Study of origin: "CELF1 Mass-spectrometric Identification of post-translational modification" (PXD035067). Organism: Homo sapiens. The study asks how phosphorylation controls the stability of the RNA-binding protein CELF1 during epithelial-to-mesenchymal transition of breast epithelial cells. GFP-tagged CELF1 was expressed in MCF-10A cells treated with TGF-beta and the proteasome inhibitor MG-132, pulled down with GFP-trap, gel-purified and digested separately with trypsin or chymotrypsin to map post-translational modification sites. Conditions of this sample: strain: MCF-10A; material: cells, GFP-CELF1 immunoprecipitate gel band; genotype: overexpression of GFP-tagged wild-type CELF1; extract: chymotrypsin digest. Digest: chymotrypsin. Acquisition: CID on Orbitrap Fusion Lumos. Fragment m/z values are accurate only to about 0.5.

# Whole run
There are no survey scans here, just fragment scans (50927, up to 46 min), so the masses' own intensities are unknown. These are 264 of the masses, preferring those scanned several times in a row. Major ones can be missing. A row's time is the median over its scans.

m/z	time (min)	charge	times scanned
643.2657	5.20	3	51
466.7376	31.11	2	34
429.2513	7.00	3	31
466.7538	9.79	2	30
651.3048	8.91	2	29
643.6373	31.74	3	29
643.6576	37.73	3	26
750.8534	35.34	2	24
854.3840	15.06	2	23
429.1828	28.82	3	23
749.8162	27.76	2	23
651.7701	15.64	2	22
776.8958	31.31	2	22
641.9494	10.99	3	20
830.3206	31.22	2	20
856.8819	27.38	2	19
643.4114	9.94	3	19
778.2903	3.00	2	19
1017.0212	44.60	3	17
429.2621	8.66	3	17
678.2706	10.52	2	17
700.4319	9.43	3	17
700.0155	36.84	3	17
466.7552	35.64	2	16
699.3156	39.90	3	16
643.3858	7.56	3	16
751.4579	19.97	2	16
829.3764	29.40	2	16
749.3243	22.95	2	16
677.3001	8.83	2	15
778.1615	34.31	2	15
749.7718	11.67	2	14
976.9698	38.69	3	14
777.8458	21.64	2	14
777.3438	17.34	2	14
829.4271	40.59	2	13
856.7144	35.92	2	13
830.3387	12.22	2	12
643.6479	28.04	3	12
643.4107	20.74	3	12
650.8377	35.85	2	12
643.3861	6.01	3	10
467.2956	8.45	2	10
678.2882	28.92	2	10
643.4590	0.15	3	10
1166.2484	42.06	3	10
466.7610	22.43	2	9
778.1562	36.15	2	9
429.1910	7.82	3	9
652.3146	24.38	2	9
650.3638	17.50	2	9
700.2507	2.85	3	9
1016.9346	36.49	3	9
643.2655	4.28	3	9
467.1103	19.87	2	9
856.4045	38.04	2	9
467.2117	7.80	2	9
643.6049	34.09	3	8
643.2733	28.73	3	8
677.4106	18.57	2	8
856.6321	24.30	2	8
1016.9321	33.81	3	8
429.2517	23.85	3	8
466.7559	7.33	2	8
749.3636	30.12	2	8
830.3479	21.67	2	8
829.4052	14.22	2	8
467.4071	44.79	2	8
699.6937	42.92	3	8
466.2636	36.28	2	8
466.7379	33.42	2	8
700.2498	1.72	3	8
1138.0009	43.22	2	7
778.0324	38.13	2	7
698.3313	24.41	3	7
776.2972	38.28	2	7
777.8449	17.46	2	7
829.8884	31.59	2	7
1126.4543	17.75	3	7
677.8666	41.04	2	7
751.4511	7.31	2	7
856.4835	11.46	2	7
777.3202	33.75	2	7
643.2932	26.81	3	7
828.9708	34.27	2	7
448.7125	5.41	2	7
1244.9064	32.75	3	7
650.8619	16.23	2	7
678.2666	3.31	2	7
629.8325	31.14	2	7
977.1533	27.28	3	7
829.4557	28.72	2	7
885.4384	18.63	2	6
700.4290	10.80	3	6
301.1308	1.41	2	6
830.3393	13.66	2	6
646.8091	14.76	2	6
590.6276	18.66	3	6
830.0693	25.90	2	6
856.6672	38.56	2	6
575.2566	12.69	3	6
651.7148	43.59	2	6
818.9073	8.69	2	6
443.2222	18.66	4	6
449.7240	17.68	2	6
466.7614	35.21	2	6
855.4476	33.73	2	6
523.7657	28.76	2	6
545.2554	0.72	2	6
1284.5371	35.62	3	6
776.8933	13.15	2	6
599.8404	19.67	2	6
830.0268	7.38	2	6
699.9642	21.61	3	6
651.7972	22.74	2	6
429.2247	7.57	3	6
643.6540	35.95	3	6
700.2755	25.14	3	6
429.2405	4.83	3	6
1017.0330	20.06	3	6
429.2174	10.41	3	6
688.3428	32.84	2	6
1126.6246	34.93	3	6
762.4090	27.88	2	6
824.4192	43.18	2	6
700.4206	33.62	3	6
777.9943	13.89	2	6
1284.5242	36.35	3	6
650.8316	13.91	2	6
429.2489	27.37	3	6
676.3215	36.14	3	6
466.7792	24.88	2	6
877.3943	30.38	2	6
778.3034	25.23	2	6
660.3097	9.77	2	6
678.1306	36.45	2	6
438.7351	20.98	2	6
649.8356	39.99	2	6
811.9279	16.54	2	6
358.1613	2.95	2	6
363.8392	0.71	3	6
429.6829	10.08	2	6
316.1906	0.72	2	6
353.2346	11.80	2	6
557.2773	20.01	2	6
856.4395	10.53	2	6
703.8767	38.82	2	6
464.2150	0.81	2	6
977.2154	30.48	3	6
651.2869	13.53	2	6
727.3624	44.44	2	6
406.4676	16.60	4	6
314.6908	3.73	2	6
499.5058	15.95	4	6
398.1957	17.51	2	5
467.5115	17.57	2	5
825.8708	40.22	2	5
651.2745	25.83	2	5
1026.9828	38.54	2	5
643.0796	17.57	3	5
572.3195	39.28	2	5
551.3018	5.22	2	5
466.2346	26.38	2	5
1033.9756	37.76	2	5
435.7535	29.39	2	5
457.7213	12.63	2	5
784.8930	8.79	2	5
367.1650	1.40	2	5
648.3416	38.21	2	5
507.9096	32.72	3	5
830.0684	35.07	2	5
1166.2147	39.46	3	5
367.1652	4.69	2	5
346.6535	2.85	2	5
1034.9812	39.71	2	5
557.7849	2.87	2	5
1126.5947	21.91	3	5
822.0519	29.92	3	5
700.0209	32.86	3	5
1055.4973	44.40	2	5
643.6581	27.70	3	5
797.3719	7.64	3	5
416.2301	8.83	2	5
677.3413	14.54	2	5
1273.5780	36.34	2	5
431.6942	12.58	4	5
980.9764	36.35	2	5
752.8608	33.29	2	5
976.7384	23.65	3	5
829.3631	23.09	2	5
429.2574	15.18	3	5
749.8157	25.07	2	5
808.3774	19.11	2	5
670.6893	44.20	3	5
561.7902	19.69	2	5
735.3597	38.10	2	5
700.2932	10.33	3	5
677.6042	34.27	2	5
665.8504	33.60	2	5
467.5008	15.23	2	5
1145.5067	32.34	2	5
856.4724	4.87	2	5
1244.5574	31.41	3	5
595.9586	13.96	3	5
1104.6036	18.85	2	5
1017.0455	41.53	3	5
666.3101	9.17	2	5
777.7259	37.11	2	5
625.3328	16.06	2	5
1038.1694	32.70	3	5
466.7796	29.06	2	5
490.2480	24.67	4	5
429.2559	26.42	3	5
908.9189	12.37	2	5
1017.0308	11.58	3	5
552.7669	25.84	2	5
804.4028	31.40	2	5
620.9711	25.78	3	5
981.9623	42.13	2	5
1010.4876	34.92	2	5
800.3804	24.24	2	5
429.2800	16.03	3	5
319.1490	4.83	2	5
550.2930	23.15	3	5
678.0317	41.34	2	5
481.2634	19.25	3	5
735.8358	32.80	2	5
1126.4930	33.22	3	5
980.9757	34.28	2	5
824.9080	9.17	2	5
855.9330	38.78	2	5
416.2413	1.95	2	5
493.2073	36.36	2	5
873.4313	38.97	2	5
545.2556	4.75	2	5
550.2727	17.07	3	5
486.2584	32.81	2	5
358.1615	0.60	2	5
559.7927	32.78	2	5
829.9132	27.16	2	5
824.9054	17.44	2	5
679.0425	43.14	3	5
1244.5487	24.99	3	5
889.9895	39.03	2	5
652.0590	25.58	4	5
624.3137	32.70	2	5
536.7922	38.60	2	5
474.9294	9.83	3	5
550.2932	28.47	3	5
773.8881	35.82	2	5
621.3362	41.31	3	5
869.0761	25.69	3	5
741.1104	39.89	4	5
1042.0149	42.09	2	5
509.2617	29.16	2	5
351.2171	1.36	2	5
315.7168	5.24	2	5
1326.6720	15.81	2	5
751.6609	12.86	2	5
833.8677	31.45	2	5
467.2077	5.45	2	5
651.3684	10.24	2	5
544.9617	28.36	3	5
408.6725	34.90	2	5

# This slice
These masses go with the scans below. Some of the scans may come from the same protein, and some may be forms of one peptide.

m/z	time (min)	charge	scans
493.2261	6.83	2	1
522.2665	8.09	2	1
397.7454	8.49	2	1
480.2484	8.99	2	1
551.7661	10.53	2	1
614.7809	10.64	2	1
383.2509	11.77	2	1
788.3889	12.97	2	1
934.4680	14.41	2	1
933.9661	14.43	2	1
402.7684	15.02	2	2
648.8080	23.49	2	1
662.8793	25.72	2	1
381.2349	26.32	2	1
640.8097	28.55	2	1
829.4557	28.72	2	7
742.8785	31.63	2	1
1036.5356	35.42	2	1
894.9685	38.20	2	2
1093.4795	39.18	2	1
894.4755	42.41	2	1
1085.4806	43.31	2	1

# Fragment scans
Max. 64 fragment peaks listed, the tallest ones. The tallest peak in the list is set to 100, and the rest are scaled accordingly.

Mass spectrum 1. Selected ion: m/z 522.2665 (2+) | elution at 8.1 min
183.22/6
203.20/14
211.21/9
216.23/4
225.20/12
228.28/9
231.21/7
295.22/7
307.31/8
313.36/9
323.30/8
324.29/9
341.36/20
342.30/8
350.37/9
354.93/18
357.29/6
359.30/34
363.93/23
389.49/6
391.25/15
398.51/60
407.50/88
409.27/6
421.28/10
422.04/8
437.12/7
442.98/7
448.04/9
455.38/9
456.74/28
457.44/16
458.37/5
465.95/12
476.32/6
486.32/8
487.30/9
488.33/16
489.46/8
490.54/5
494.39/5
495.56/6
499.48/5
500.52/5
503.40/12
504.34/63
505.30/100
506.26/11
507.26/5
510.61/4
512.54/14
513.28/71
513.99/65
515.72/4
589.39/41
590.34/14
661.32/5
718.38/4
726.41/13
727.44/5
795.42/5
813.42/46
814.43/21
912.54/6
Ion assignments: 203.20 -> y2 or a2 | 228.28 -> b4++ | 231.21 -> b2 | 295.22 -> y5++ | 341.36 -> y3-H2O | 354.93 -> y6-H2O++ | 359.30 -> y3 | 363.93 -> y6++ | 407.50 -> y7++ | 421.28 -> b7++ | 455.38 -> b4 | 456.74 -> y8++ or b8++ | 488.33 -> y4 | 513.28 -> precursor-H2O++ | 589.39 -> y5 | 590.34 -> y5 iso1 | 726.41 -> y6 | 727.44 -> y6 iso1 | 795.42 -> y7-H2O | 813.42 -> y7 | 814.43 -> y7 iso1
Proposed peptides:
* MVSHTERAL - secure

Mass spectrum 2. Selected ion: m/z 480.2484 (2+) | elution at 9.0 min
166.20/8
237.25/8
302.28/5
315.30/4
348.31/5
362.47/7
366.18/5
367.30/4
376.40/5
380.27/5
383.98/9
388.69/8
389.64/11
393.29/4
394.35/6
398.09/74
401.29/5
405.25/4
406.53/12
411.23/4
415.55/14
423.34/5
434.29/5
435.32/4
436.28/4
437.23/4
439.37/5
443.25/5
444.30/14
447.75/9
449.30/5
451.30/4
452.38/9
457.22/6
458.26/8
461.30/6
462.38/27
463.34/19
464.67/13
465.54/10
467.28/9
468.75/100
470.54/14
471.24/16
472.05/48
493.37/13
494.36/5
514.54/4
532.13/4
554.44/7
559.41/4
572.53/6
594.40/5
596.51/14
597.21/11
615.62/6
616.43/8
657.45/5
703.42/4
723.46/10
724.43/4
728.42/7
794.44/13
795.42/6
Ion assignments: 166.20 -> y1 | 237.25 -> y2 | 348.31 -> y3-H2O | 394.35 -> b3 | 398.09 -> b7++ | 449.30 -> y4-H2O | 467.28 -> y4 | 471.24 -> precursor-H2O++ | 493.37 -> b4 | 494.36 -> b4 iso1 | 594.40 -> b5 | 703.42 -> y6 | 723.46 -> b6 | 724.43 -> b6 iso1 | 794.44 -> b7 | 795.42 -> b7 iso1
Proposed peptides:
* KQHVTEAF - secure

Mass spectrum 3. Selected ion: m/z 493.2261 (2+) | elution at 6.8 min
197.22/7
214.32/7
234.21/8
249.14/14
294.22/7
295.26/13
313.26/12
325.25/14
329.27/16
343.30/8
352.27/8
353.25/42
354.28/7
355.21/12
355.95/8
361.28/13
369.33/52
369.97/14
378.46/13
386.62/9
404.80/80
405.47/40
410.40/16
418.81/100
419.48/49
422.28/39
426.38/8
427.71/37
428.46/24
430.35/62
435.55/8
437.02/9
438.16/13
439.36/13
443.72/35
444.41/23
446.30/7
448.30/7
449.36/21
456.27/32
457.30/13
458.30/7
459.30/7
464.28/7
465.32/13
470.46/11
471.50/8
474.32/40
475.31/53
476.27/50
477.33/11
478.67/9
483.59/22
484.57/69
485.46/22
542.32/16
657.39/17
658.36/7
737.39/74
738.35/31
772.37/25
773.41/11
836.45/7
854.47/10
Ion assignments: 197.22 -> b2-NH3 | 249.14 -> y2 | 329.27 -> b3 or y5++ | 369.33 -> b6++ | 386.62 -> y6++ | 418.81 -> b7++ | 443.72 -> y7++ | 484.57 -> precursor-H2O++ | 542.32 -> y4 | 657.39 -> y5 | 658.36 -> y5 iso1 | 737.39 -> b6 | 738.35 -> b6 iso1 | 772.37 -> y6 | 773.41 -> y6 iso1 | 836.45 -> b7
Proposed peptides:
* VNDDRHVM - secure

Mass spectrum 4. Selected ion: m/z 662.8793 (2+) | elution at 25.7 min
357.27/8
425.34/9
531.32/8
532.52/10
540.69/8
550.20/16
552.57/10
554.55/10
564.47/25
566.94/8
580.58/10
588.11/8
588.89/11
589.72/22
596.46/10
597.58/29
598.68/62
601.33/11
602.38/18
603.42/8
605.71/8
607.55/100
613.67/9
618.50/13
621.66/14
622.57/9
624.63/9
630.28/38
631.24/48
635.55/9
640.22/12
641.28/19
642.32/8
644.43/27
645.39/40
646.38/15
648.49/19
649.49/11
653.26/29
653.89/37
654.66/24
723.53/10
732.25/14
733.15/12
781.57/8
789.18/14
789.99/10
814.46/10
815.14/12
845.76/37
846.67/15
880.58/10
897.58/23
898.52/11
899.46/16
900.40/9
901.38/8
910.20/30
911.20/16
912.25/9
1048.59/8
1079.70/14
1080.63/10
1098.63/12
Ion assignments: 357.27 -> y3-H2O | 602.38 -> y5 | 603.42 -> y5 iso1 | 653.89 -> precursor-H2O++ | 723.53 -> b7 | 880.58 -> y8-NH3 | 897.58 -> y8 | 898.52 -> y8 iso1 | 1079.70 -> b10 | 1080.63 -> b10 iso1 | 1098.63 -> y10
Proposed peptides:
* LINSPVVRAENL - probable

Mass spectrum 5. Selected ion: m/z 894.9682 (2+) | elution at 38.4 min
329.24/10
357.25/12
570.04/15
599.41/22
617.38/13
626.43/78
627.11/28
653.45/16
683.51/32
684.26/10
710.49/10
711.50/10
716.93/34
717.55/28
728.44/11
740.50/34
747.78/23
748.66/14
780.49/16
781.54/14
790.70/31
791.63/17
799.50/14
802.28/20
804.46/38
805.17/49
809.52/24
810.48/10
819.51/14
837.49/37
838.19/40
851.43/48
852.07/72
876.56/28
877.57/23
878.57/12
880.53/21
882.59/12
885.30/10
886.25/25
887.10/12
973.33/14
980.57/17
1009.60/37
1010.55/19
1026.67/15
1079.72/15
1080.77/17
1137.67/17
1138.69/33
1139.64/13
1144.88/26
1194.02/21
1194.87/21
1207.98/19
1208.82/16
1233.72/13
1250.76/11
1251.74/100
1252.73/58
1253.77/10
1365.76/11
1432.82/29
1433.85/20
Ion assignments: 329.24 -> a4 | 357.25 -> b4 | 683.51 -> b13++ | 710.49 -> b7 | 716.93 -> y12++ | 780.49 -> y6 | 802.28 -> y14++ | 804.46 -> b15++ | 809.52 -> b8 | 810.48 -> b8 iso1 | 837.49 -> y15++ | 880.53 -> b9 | 886.25 -> precursor-H2O++ | 980.57 -> y8 | 1009.60 -> b10 | 1010.55 -> b10 iso1 | 1079.72 -> y9 | 1137.67 -> b11 | 1233.72 -> b12-NH3 | 1250.76 -> b12 | 1365.76 -> b13 | 1432.82 -> y12 | 1433.85 -> y12 iso1
Proposed peptides:
* DAGLPQKVAEKLDEIY - secure

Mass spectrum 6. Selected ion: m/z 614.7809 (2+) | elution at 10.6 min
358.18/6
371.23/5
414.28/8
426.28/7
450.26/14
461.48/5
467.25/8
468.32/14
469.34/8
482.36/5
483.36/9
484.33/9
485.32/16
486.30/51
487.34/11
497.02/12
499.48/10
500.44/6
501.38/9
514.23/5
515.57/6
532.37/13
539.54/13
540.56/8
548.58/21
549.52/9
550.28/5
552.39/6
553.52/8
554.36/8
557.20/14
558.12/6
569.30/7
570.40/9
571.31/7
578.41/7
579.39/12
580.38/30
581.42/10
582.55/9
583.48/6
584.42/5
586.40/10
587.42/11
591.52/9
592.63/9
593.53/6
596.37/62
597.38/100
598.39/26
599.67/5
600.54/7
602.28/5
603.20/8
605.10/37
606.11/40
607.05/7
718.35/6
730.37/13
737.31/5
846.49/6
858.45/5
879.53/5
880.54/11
Ion assignments: 371.23 -> b4 | 482.36 -> b5-NH3 | 499.48 -> b5 | 578.41 -> b6-H2O | 579.39 -> b6-NH3 | 586.40 -> y11++ | 596.37 -> b6 | 606.11 -> precursor-H2O++ | 730.37 -> y7 | 846.49 -> b8 | 858.45 -> y8
Proposed peptides:
* GGQQKPSYGSGY - probable

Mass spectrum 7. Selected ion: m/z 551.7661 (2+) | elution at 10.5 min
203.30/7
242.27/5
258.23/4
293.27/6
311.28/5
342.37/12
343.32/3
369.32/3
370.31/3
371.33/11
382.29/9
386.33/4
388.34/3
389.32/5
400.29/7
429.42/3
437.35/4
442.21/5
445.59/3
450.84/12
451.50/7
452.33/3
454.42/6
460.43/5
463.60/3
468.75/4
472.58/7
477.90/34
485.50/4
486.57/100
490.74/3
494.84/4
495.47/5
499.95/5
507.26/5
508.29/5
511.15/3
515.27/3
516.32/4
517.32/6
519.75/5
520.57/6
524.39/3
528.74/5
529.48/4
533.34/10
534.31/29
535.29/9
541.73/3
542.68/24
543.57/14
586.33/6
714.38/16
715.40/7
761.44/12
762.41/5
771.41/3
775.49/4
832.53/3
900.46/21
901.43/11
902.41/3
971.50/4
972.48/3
Ion assignments: 203.30 -> y2 | 342.37 -> b3 | 371.33 -> y4-H2O | 389.32 -> y4 | 486.57 -> b10++ | 516.32 -> y10++ | 517.32 -> y6 | 542.68 -> precursor-H2O++ | 586.33 -> b5 | 714.38 -> b7 | 715.40 -> b7 iso1 | 761.44 -> y8 | 762.41 -> y8 iso1 | 771.41 -> b8 | 900.46 -> b9 | 901.43 -> b9 iso1 | 971.50 -> b10 | 972.48 -> b10 iso1
Proposed peptides:
* ANRPM(+15.99)GAGEAL - secure

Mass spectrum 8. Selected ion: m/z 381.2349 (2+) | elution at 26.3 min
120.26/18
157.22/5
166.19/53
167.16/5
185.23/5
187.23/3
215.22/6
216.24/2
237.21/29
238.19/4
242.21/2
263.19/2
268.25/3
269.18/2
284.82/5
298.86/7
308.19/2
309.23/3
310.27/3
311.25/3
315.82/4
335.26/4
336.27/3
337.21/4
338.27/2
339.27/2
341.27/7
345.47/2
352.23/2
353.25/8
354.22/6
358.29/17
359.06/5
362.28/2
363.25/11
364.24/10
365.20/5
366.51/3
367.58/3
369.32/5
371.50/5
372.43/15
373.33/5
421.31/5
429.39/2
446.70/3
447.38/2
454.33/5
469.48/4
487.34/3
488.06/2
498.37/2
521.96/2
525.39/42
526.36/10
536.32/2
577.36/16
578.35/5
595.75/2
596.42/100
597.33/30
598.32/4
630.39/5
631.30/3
Ion assignments: 120.26 -> F immonium | 157.22 -> a2 | 166.19 -> y1 | 185.23 -> b2 | 237.21 -> y2 | 308.19 -> y3 | 341.27 -> b3 | 372.43 -> precursor-H2O++ | 421.31 -> y4 | 454.33 -> b4 | 525.39 -> b5 | 526.36 -> b5 iso1 | 577.36 -> y5 | 596.42 -> b6 | 597.33 -> b6 iso1
Proposed peptides:
* ALRLAAF - secure

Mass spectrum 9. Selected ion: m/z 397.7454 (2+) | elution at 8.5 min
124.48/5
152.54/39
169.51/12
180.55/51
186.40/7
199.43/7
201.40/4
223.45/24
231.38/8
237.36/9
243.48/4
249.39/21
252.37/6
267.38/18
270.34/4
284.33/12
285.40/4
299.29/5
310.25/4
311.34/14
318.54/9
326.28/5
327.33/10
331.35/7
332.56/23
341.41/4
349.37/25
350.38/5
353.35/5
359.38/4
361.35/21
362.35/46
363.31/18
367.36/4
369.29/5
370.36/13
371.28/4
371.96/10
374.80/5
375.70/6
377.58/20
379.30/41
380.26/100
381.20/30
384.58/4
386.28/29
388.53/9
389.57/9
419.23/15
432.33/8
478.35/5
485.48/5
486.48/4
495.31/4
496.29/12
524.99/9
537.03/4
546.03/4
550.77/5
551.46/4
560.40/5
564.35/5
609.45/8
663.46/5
Ion assignments: 299.29 -> b3 | 359.38 -> y3 | 419.23 -> b4-NH3 | 496.29 -> y4 | 564.35 -> b5 | 609.45 -> y5 | 663.46 -> b6
Proposed peptides:
* GQLHKVL - probable

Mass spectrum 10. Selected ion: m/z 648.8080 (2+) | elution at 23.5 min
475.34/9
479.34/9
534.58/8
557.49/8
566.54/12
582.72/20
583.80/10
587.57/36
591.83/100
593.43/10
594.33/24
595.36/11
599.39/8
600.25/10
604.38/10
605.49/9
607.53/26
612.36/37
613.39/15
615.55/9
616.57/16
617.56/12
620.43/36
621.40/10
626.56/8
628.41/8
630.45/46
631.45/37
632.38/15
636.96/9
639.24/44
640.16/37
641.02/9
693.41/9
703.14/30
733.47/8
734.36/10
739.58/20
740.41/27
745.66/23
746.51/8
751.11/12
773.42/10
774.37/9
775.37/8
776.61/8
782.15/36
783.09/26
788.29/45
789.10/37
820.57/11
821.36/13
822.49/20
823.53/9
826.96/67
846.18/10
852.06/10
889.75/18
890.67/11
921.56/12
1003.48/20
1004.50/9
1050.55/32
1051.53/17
Ion assignments: 475.34 -> b4 | 479.34 -> y4 | 594.33 -> y5 | 595.36 -> y5 iso1 | 599.39 -> y10++ | 604.38 -> b5 | 693.41 -> y6 | 822.49 -> y7 | 823.53 -> y7 iso1 | 921.56 -> y8 | 1003.48 -> b9 | 1004.50 -> b9 iso1 | 1050.55 -> y9 | 1051.53 -> y9 iso1
Proposed peptides:
* VM(+15.99)EVEVDGQKF - probable

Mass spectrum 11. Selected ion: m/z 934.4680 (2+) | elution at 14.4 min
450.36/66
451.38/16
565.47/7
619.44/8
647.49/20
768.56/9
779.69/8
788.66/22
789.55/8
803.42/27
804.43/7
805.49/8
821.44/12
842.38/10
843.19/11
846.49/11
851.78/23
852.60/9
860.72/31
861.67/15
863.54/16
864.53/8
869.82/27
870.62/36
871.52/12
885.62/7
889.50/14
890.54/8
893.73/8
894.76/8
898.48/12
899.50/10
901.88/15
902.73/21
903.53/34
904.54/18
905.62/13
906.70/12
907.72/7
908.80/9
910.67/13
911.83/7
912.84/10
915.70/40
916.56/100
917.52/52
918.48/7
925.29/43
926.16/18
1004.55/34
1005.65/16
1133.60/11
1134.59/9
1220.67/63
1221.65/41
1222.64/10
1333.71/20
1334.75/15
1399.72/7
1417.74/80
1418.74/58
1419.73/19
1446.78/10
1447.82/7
Ion assignments: 450.36 -> y3 | 451.38 -> y3 iso1 | 565.47 -> y4 | 619.44 -> a5 | 647.49 -> b5 | 779.69 -> y14-H2O++ | 788.66 -> y14++ | 846.49 -> y7 or b7-NH3 | 863.54 -> b7 | 864.53 -> b7 iso1 | 885.62 -> y8-H2O | 903.53 -> y8 | 904.54 -> y8 iso1 | 925.29 -> precursor-H2O++ | 1004.55 -> y9 | 1005.65 -> y9 iso1 | 1133.60 -> y10 | 1134.59 -> y10 iso1 | 1220.67 -> y11 | 1221.65 -> y11 iso1 | 1333.71 -> y12 | 1334.75 -> y12 iso1 | 1399.72 -> b13-H2O | 1417.74 -> b13 | 1418.74 -> b13 iso1 | 1446.78 -> y13 | 1447.82 -> y13 iso1
Proposed peptides:
* KYELISETGGSHDKRF picked at isotope +1 - secure

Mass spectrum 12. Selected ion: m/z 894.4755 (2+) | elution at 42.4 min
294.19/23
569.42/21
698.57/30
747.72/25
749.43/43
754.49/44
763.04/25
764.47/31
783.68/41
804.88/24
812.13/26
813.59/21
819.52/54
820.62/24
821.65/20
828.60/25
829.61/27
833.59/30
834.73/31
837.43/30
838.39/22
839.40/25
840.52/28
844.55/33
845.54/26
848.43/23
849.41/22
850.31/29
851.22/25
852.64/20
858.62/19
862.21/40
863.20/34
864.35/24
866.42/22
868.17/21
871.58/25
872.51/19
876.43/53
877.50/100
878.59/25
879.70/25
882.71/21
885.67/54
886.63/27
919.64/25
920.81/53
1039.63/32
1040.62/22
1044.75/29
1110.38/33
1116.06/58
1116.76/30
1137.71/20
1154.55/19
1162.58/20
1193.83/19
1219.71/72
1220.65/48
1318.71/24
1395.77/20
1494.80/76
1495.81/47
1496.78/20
Ion assignments: 294.19 -> y2 | 569.42 -> b6 | 749.43 -> y6 | 812.13 -> b16++ | 848.43 -> y7 | 885.67 -> precursor-H2O++ | 919.64 -> y8 | 1039.63 -> b11 | 1040.62 -> b11 iso1 | 1137.71 -> b12-NH3 | 1154.55 -> b12 | 1162.58 -> y10 | 1219.71 -> y11 | 1220.65 -> y11 iso1 | 1318.71 -> y12 | 1395.77 -> b14 | 1494.80 -> b15 | 1495.81 -> b15 iso1
Proposed peptides:
* VGEALVGNEAVDQLVKF - secure

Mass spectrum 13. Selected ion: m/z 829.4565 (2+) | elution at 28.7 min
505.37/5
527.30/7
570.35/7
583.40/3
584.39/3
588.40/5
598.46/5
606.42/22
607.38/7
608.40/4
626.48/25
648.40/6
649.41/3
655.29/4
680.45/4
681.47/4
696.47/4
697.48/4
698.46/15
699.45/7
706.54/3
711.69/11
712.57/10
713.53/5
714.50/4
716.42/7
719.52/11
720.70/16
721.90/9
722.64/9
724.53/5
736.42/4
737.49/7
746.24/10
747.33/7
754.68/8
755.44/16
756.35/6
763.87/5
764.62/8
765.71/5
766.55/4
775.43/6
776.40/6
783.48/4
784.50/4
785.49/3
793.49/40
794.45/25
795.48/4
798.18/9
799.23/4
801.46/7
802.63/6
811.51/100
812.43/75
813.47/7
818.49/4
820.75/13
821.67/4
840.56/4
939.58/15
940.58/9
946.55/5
Ion assignments: 505.37 -> y5 | 588.40 -> y6-H2O | 606.42 -> y6 | 607.38 -> y6 iso1 | 719.52 -> y7 | 720.70 -> b15++ | 818.49 -> y8 | 820.75 -> precursor-H2O++ | 840.56 -> b9 | 939.58 -> b10 | 940.58 -> b10 iso1 | 946.55 -> y9
Proposed peptides:
* AGSPKGTIQVITQGTSL - secure

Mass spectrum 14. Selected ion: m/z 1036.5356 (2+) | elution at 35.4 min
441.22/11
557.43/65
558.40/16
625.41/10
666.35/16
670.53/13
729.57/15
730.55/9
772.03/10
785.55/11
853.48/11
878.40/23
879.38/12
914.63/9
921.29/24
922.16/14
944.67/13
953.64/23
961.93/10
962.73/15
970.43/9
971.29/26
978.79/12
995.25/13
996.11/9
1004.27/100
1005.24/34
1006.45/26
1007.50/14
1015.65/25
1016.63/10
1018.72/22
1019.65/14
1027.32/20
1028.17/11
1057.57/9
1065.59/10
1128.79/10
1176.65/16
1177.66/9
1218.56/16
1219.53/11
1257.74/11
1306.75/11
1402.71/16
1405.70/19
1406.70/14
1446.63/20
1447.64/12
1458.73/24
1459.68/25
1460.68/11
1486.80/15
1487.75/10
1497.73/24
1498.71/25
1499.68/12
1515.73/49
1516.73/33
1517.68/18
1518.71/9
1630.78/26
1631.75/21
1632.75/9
Ion assignments: 441.22 -> b4-NH3 | 557.43 -> y5 | 670.53 -> y6 | 785.55 -> y7 | 914.63 -> y8 | 944.67 -> b8 | 971.29 -> b17++ or y17-H2O++ | 1015.65 -> y9 | 1016.63 -> y9 iso1 | 1057.57 -> b9 | 1128.79 -> y10 | 1257.74 -> y11 | 1402.71 -> b12 | 1486.80 -> y13 | 1487.75 -> y13 iso1 | 1497.73 -> b13-H2O | 1498.71 -> b13-NH3 | 1499.68 -> b13-NH3 iso1 | 1515.73 -> b13 | 1516.73 -> b13 iso1
Proposed peptides:
* LNETQTQEITEDIPVKTL - secure

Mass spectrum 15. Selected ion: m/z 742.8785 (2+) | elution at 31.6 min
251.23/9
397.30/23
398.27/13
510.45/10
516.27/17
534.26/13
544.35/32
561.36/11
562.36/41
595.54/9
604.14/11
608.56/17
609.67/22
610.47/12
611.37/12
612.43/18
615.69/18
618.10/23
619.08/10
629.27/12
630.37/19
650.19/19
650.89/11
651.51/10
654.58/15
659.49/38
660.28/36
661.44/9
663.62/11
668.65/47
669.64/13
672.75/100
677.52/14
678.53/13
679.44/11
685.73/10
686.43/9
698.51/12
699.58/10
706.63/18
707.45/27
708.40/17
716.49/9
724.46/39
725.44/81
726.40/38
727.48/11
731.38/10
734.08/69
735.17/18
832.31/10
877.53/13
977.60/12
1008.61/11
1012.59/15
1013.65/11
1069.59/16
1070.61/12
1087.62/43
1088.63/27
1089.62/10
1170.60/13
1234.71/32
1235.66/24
Ion assignments: 251.23 -> y2 | 544.35 -> b11++ | 608.56 -> y5 | 651.51 -> b7-H2O | 668.65 -> b13++ | 734.08 -> precursor-H2O++ | 877.53 -> b9 | 1012.59 -> y9 | 1013.65 -> y9 iso1 | 1069.59 -> y10 | 1087.62 -> b11 | 1088.63 -> b11 iso1 | 1170.60 -> y11 | 1234.71 -> b12 | 1235.66 -> b12 iso1
Proposed peptides:
* VSQTGPVHAPIFTM - secure

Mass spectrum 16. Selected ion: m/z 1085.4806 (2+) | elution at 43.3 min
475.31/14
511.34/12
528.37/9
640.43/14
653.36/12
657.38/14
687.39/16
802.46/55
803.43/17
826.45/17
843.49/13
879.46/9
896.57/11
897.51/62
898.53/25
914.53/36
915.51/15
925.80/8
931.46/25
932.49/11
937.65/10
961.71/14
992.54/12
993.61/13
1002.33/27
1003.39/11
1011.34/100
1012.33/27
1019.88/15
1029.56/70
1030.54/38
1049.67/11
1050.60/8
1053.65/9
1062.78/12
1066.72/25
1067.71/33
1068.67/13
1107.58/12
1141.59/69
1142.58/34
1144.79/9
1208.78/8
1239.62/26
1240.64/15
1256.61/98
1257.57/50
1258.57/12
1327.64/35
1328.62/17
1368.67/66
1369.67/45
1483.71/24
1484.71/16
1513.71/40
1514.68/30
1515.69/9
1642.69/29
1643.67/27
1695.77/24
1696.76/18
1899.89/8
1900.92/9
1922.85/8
Ion assignments: 475.31 -> y4 | 511.34 -> b6-NH3 | 528.37 -> b6 | 640.43 -> b7-NH3 | 657.38 -> b7 | 687.39 -> y6 | 802.46 -> y7 | 803.43 -> y7 iso1 | 826.45 -> b8-NH3 | 843.49 -> b8 | 896.57 -> b9-H2O | 897.51 -> b9-NH3 | 898.53 -> b9-NH3 iso1 | 914.53 -> b9 | 915.51 -> b9 iso1 | 931.46 -> y8 | 932.49 -> y8 iso1 | 1029.56 -> b10 | 1030.54 -> b10 iso1 | 1141.59 -> y10 | 1142.58 -> y10 iso1 | 1239.62 -> b12 | 1240.64 -> b12 iso1 | 1256.61 -> y11 | 1257.57 -> y11 iso1 | 1327.64 -> y12 | 1328.62 -> y12 iso1 | 1368.67 -> b13 | 1369.67 -> b13 iso1 | 1483.71 -> b14 | 1484.71 -> b14 iso1 | 1513.71 -> y13 | 1514.68 -> y13 iso1 | 1642.69 -> y14 | 1643.67 -> y14 iso1 | 1695.77 -> b16 | 1696.76 -> b16 iso1 | 1899.89 -> y17 | 1900.92 -> y17 iso1
Proposed peptides:
* GNVGTVEWADPIEDPDPEVM - secure

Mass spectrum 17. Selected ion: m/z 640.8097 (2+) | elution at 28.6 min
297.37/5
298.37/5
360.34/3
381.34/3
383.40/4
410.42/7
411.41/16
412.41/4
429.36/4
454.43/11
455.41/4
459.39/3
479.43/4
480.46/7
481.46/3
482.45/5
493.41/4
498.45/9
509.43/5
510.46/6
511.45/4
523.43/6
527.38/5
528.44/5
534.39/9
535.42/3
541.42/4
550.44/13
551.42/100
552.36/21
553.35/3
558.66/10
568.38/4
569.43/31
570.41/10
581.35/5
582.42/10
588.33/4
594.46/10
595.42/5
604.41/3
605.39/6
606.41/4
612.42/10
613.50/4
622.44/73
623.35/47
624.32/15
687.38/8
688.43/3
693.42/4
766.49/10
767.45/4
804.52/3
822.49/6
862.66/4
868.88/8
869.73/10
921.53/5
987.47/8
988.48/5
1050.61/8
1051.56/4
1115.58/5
Against scan 10, the neutral mass is about 16.00 Da lighter. The peaks in common include scan 10's y4, y5, y6, y7, y8 and y9. Shifted by that mass: scan 10's b4 to 459.39, b5 to 588.33, b9 to 987.47.
Ion assignments: 360.34 -> b3 | 459.39 -> b4 | 479.43 -> y4 | 558.66 -> b10++ | 582.42 -> y10-H2O++ | 588.33 -> b5 | 594.46 -> y5 | 687.38 -> b6 | 688.43 -> b6 iso1 | 693.42 -> y6 | 804.52 -> y7-H2O | 822.49 -> y7 | 921.53 -> y8 | 987.47 -> b9 | 988.48 -> b9 iso1 | 1050.61 -> y9 | 1051.56 -> y9 iso1 | 1115.58 -> b10
Proposed peptides:
* VMEVEVDGQKF - probable

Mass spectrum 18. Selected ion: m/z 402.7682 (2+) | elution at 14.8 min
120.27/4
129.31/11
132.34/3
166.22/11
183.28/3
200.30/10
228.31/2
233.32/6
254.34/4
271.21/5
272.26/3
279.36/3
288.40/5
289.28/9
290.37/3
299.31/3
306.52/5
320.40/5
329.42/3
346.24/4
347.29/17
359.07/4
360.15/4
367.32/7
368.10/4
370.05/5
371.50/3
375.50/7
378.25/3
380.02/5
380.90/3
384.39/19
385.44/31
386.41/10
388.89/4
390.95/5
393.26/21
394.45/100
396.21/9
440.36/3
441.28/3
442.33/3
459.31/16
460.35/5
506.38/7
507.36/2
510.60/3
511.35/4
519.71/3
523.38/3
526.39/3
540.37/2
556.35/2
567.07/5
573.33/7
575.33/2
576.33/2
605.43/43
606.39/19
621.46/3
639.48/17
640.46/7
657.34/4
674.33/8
Ion assignments: 166.22 -> y1 | 200.30 -> b2 | 271.21 -> a3 | 279.36 -> y2 | 299.31 -> b3 | 378.25 -> y3 | 506.38 -> y4 | 507.36 -> y4 iso1 | 526.39 -> b5 | 605.43 -> y5 | 606.39 -> y5 iso1 | 621.46 -> b6-H2O | 639.48 -> b6 | 640.46 -> b6 iso1
Proposed peptides:
* AKVKVLF - probable
* AKVKLVF - outside chance

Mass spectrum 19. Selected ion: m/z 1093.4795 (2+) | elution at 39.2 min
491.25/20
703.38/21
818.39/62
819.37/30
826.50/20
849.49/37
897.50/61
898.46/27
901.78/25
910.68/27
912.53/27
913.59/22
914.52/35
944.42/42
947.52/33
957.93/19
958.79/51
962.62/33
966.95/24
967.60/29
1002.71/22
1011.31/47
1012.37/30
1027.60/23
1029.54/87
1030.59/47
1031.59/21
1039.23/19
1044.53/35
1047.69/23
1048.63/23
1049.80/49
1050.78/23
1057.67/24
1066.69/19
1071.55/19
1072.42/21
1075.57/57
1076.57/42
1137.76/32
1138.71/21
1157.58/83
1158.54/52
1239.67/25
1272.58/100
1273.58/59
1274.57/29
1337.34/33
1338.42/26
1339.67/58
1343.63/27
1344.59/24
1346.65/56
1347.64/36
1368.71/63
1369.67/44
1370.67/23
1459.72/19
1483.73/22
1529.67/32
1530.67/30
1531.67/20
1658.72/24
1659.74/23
Relative to scan 16, this peptide measures about 16.00 Da heavier. Recurring here: that scan's b9, b10, b12, b13 and b14. Moved by the same mass: that scan's y4 to 491.25, y6 to 703.38, y7 to 818.39, y8 to 947.52, y10 to 1157.58.
Ion assignments: 491.25 -> y4 | 703.38 -> y6 | 818.39 -> y7 | 819.37 -> y7 iso1 | 826.50 -> b8-NH3 | 897.50 -> b9-NH3 | 898.46 -> b9-NH3 iso1 | 914.52 -> b9 | 947.52 -> y8 | 1029.54 -> b10 | 1030.59 -> b10 iso1 | 1157.58 -> y10 | 1158.54 -> y10 iso1 | 1239.67 -> b12 | 1272.58 -> y11 | 1273.58 -> y11 iso1 | 1343.63 -> y12 | 1344.59 -> y12 iso1 | 1368.71 -> b13 | 1369.67 -> b13 iso1 | 1483.73 -> b14 | 1529.67 -> y13 | 1530.67 -> y13 iso1 | 1658.72 -> y14 | 1659.74 -> y14 iso1
Proposed peptides:
* GNVGTVEWADPIEDPDPEVM(+15.99) - probable

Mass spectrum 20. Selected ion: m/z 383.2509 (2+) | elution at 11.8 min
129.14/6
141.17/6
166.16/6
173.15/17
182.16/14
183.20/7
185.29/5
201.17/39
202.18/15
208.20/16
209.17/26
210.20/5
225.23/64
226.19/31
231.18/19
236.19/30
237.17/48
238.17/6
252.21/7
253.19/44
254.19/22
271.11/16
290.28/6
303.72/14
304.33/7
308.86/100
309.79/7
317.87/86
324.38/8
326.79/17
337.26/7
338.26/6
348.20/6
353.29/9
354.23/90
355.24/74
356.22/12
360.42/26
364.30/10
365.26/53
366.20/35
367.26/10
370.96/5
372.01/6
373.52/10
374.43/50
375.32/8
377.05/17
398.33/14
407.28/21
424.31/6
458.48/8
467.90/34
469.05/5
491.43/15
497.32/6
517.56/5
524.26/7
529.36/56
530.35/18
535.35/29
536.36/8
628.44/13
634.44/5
Ion assignments: 209.17 -> a2 | 231.18 -> y2 | 237.17 -> b2 | 290.28 -> b3-H2O | 317.87 -> b6++ | 374.43 -> precursor-H2O++ | 407.28 -> b4 | 458.48 -> y4 | 529.36 -> y5 | 530.35 -> y5 iso1 | 535.35 -> b5 | 536.36 -> b5 iso1 | 628.44 -> y6 | 634.44 -> b6
Proposed peptides:
* HVAVKVL - secure

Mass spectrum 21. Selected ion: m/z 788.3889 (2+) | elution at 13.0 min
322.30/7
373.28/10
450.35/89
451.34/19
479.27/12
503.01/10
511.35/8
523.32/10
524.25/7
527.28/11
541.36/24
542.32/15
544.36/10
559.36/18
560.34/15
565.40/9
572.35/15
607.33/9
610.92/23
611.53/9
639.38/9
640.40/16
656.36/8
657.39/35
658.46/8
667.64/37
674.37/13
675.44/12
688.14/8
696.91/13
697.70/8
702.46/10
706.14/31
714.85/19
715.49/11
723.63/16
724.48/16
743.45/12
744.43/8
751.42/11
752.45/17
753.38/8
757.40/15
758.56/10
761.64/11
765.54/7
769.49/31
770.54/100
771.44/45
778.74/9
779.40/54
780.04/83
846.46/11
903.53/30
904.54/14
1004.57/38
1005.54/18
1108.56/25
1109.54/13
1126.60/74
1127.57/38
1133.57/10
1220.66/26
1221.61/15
Ion assignments: 322.30 -> y2 | 450.35 -> y3 | 451.34 -> y3 iso1 | 503.01 -> y9++ | 544.36 -> a5 | 565.40 -> y4 | 572.35 -> b5 | 610.92 -> y11++ | 656.36 -> b6-NH3 | 667.64 -> y12++ | 702.46 -> y5 | 706.14 -> b13++ | 769.49 -> b8-H2O | 779.40 -> precursor-H2O++ | 846.46 -> y7 | 903.53 -> y8 | 904.54 -> y8 iso1 | 1004.57 -> y9 | 1005.54 -> y9 iso1 | 1108.56 -> b11-H2O | 1109.54 -> b11-H2O iso1 | 1126.60 -> b11 | 1127.57 -> b11 iso1 | 1133.57 -> y10 | 1220.66 -> y11 | 1221.61 -> y11 iso1
Proposed peptides:
* ELISETGGSHDKRF - secure

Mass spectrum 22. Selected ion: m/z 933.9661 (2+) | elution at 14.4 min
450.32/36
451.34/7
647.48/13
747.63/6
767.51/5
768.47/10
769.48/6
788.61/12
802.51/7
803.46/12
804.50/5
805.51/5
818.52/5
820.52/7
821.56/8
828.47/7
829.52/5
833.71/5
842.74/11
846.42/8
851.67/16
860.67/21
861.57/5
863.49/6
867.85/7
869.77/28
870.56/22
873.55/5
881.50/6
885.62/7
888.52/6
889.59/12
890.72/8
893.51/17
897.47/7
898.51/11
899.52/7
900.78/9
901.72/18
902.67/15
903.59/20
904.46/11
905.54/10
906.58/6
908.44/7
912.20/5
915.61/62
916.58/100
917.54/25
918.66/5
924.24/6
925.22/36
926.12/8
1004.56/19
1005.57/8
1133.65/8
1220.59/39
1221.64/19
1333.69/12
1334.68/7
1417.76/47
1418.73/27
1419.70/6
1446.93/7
Relative to scan 21, the neutral mass is about 291.15 Da heavier. Recurring here: scan 21's y3, y8, y9, y10 and y11. Shifted by that mass, divided by the ion's charge: that scan's b5 to 863.49 (b7 here), b11 to 1417.76 (b13 here), b13++ to 851.67 (b15++ here).
Ion assignments: 450.32 -> y3 | 451.34 -> y3 iso1 | 647.48 -> b5 | 788.61 -> y14++ | 828.47 -> y7-H2O | 851.67 -> b15++ | 863.49 -> b7 | 885.62 -> y8-H2O | 903.59 -> y8 | 904.46 -> y8 iso1 | 925.22 -> precursor-H2O++ | 1004.56 -> y9 | 1005.57 -> y9 iso1 | 1133.65 -> y10 | 1220.59 -> y11 | 1221.64 -> y11 iso1 | 1333.69 -> y12 | 1334.68 -> y12 iso1 | 1417.76 -> b13 | 1418.73 -> b13 iso1 | 1446.93 -> y13
Proposed peptides:
* KYELISETGGSHDKRF - secure

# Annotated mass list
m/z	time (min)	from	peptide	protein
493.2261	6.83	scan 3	VNDDRHVM	ILF3
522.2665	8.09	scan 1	MVSHTERAL	ILF3
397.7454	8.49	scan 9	GQLHKVL	ILF3
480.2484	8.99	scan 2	KQHVTEAF	PHGDH
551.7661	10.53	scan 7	ANRPM(+15.99)GAGEAL	ILF3
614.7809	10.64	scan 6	GGQQKPSYGSGY	ILF3
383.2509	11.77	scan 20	HVAVKVL	ILF3 (or a close relative)
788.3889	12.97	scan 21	ELISETGGSHDKRF	ILF3 (or a close relative)
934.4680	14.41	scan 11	KYELISETGGSHDKRF picked at isotope +1	ILF3 (or a close relative)
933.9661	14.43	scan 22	KYELISETGGSHDKRF	ILF3 (or a close relative)
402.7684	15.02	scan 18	AKVKVLF	SYNCRIP (or a close relative)
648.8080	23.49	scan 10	VM(+15.99)EVEVDGQKF	ILF3 (or a close relative)
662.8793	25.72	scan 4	LINSPVVRAENL	IARS1
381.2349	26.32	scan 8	ALRLAAF	ILF3
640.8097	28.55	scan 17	VMEVEVDGQKF	ILF3 (or a close relative)
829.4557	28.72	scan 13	AGSPKGTIQVITQGTSL	PHGDH
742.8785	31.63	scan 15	VSQTGPVHAPIFTM	ILF3
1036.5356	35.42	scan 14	LNETQTQEITEDIPVKTL	IARS1
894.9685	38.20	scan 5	DAGLPQKVAEKLDEIY	SYNCRIP
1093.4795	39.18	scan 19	GNVGTVEWADPIEDPDPEVM(+15.99)	SYNCRIP
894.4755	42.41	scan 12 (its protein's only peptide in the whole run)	VGEALVGNEAVDQLVKF	SRPRA (rests on one peptide)
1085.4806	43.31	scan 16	GNVGTVEWADPIEDPDPEVM	SYNCRIP

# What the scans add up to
- Scans 1, 3, 6, 7, 8, 9, 10, 11, 15, 17, 20, 21 and 22: 11 peptides of Interleukin enhancer-binding factor 3 (ILF3, Q12906). These scans cover residues 8-15, 34-42, 262-272, 321-334, 421-434, 456-462, 540-566 and 738-749 of its 894 residues. 4 of the peptides could also come from a close relative.
- Scans 2 and 13: 2 peptides of D-3-phosphoglycerate dehydrogenase (PHGDH, O43175). These scans cover residues 347-363 and 522-529 of its 533 residues.
- Scans 4 and 14: 2 peptides of Isoleucine--tRNA ligase, cytoplasmic (IARS1, P41252). These scans cover residues 627-638 and 1229-1246 of its 1262 residues.
- Scans 5, 16, 18 and 19: 3 peptides of Heterogeneous nuclear ribonucleoprotein Q (SYNCRIP, O60506). These scans cover residues 32-47 and 315-341 of its 623 residues. 1 of the peptides could also come from a close relative.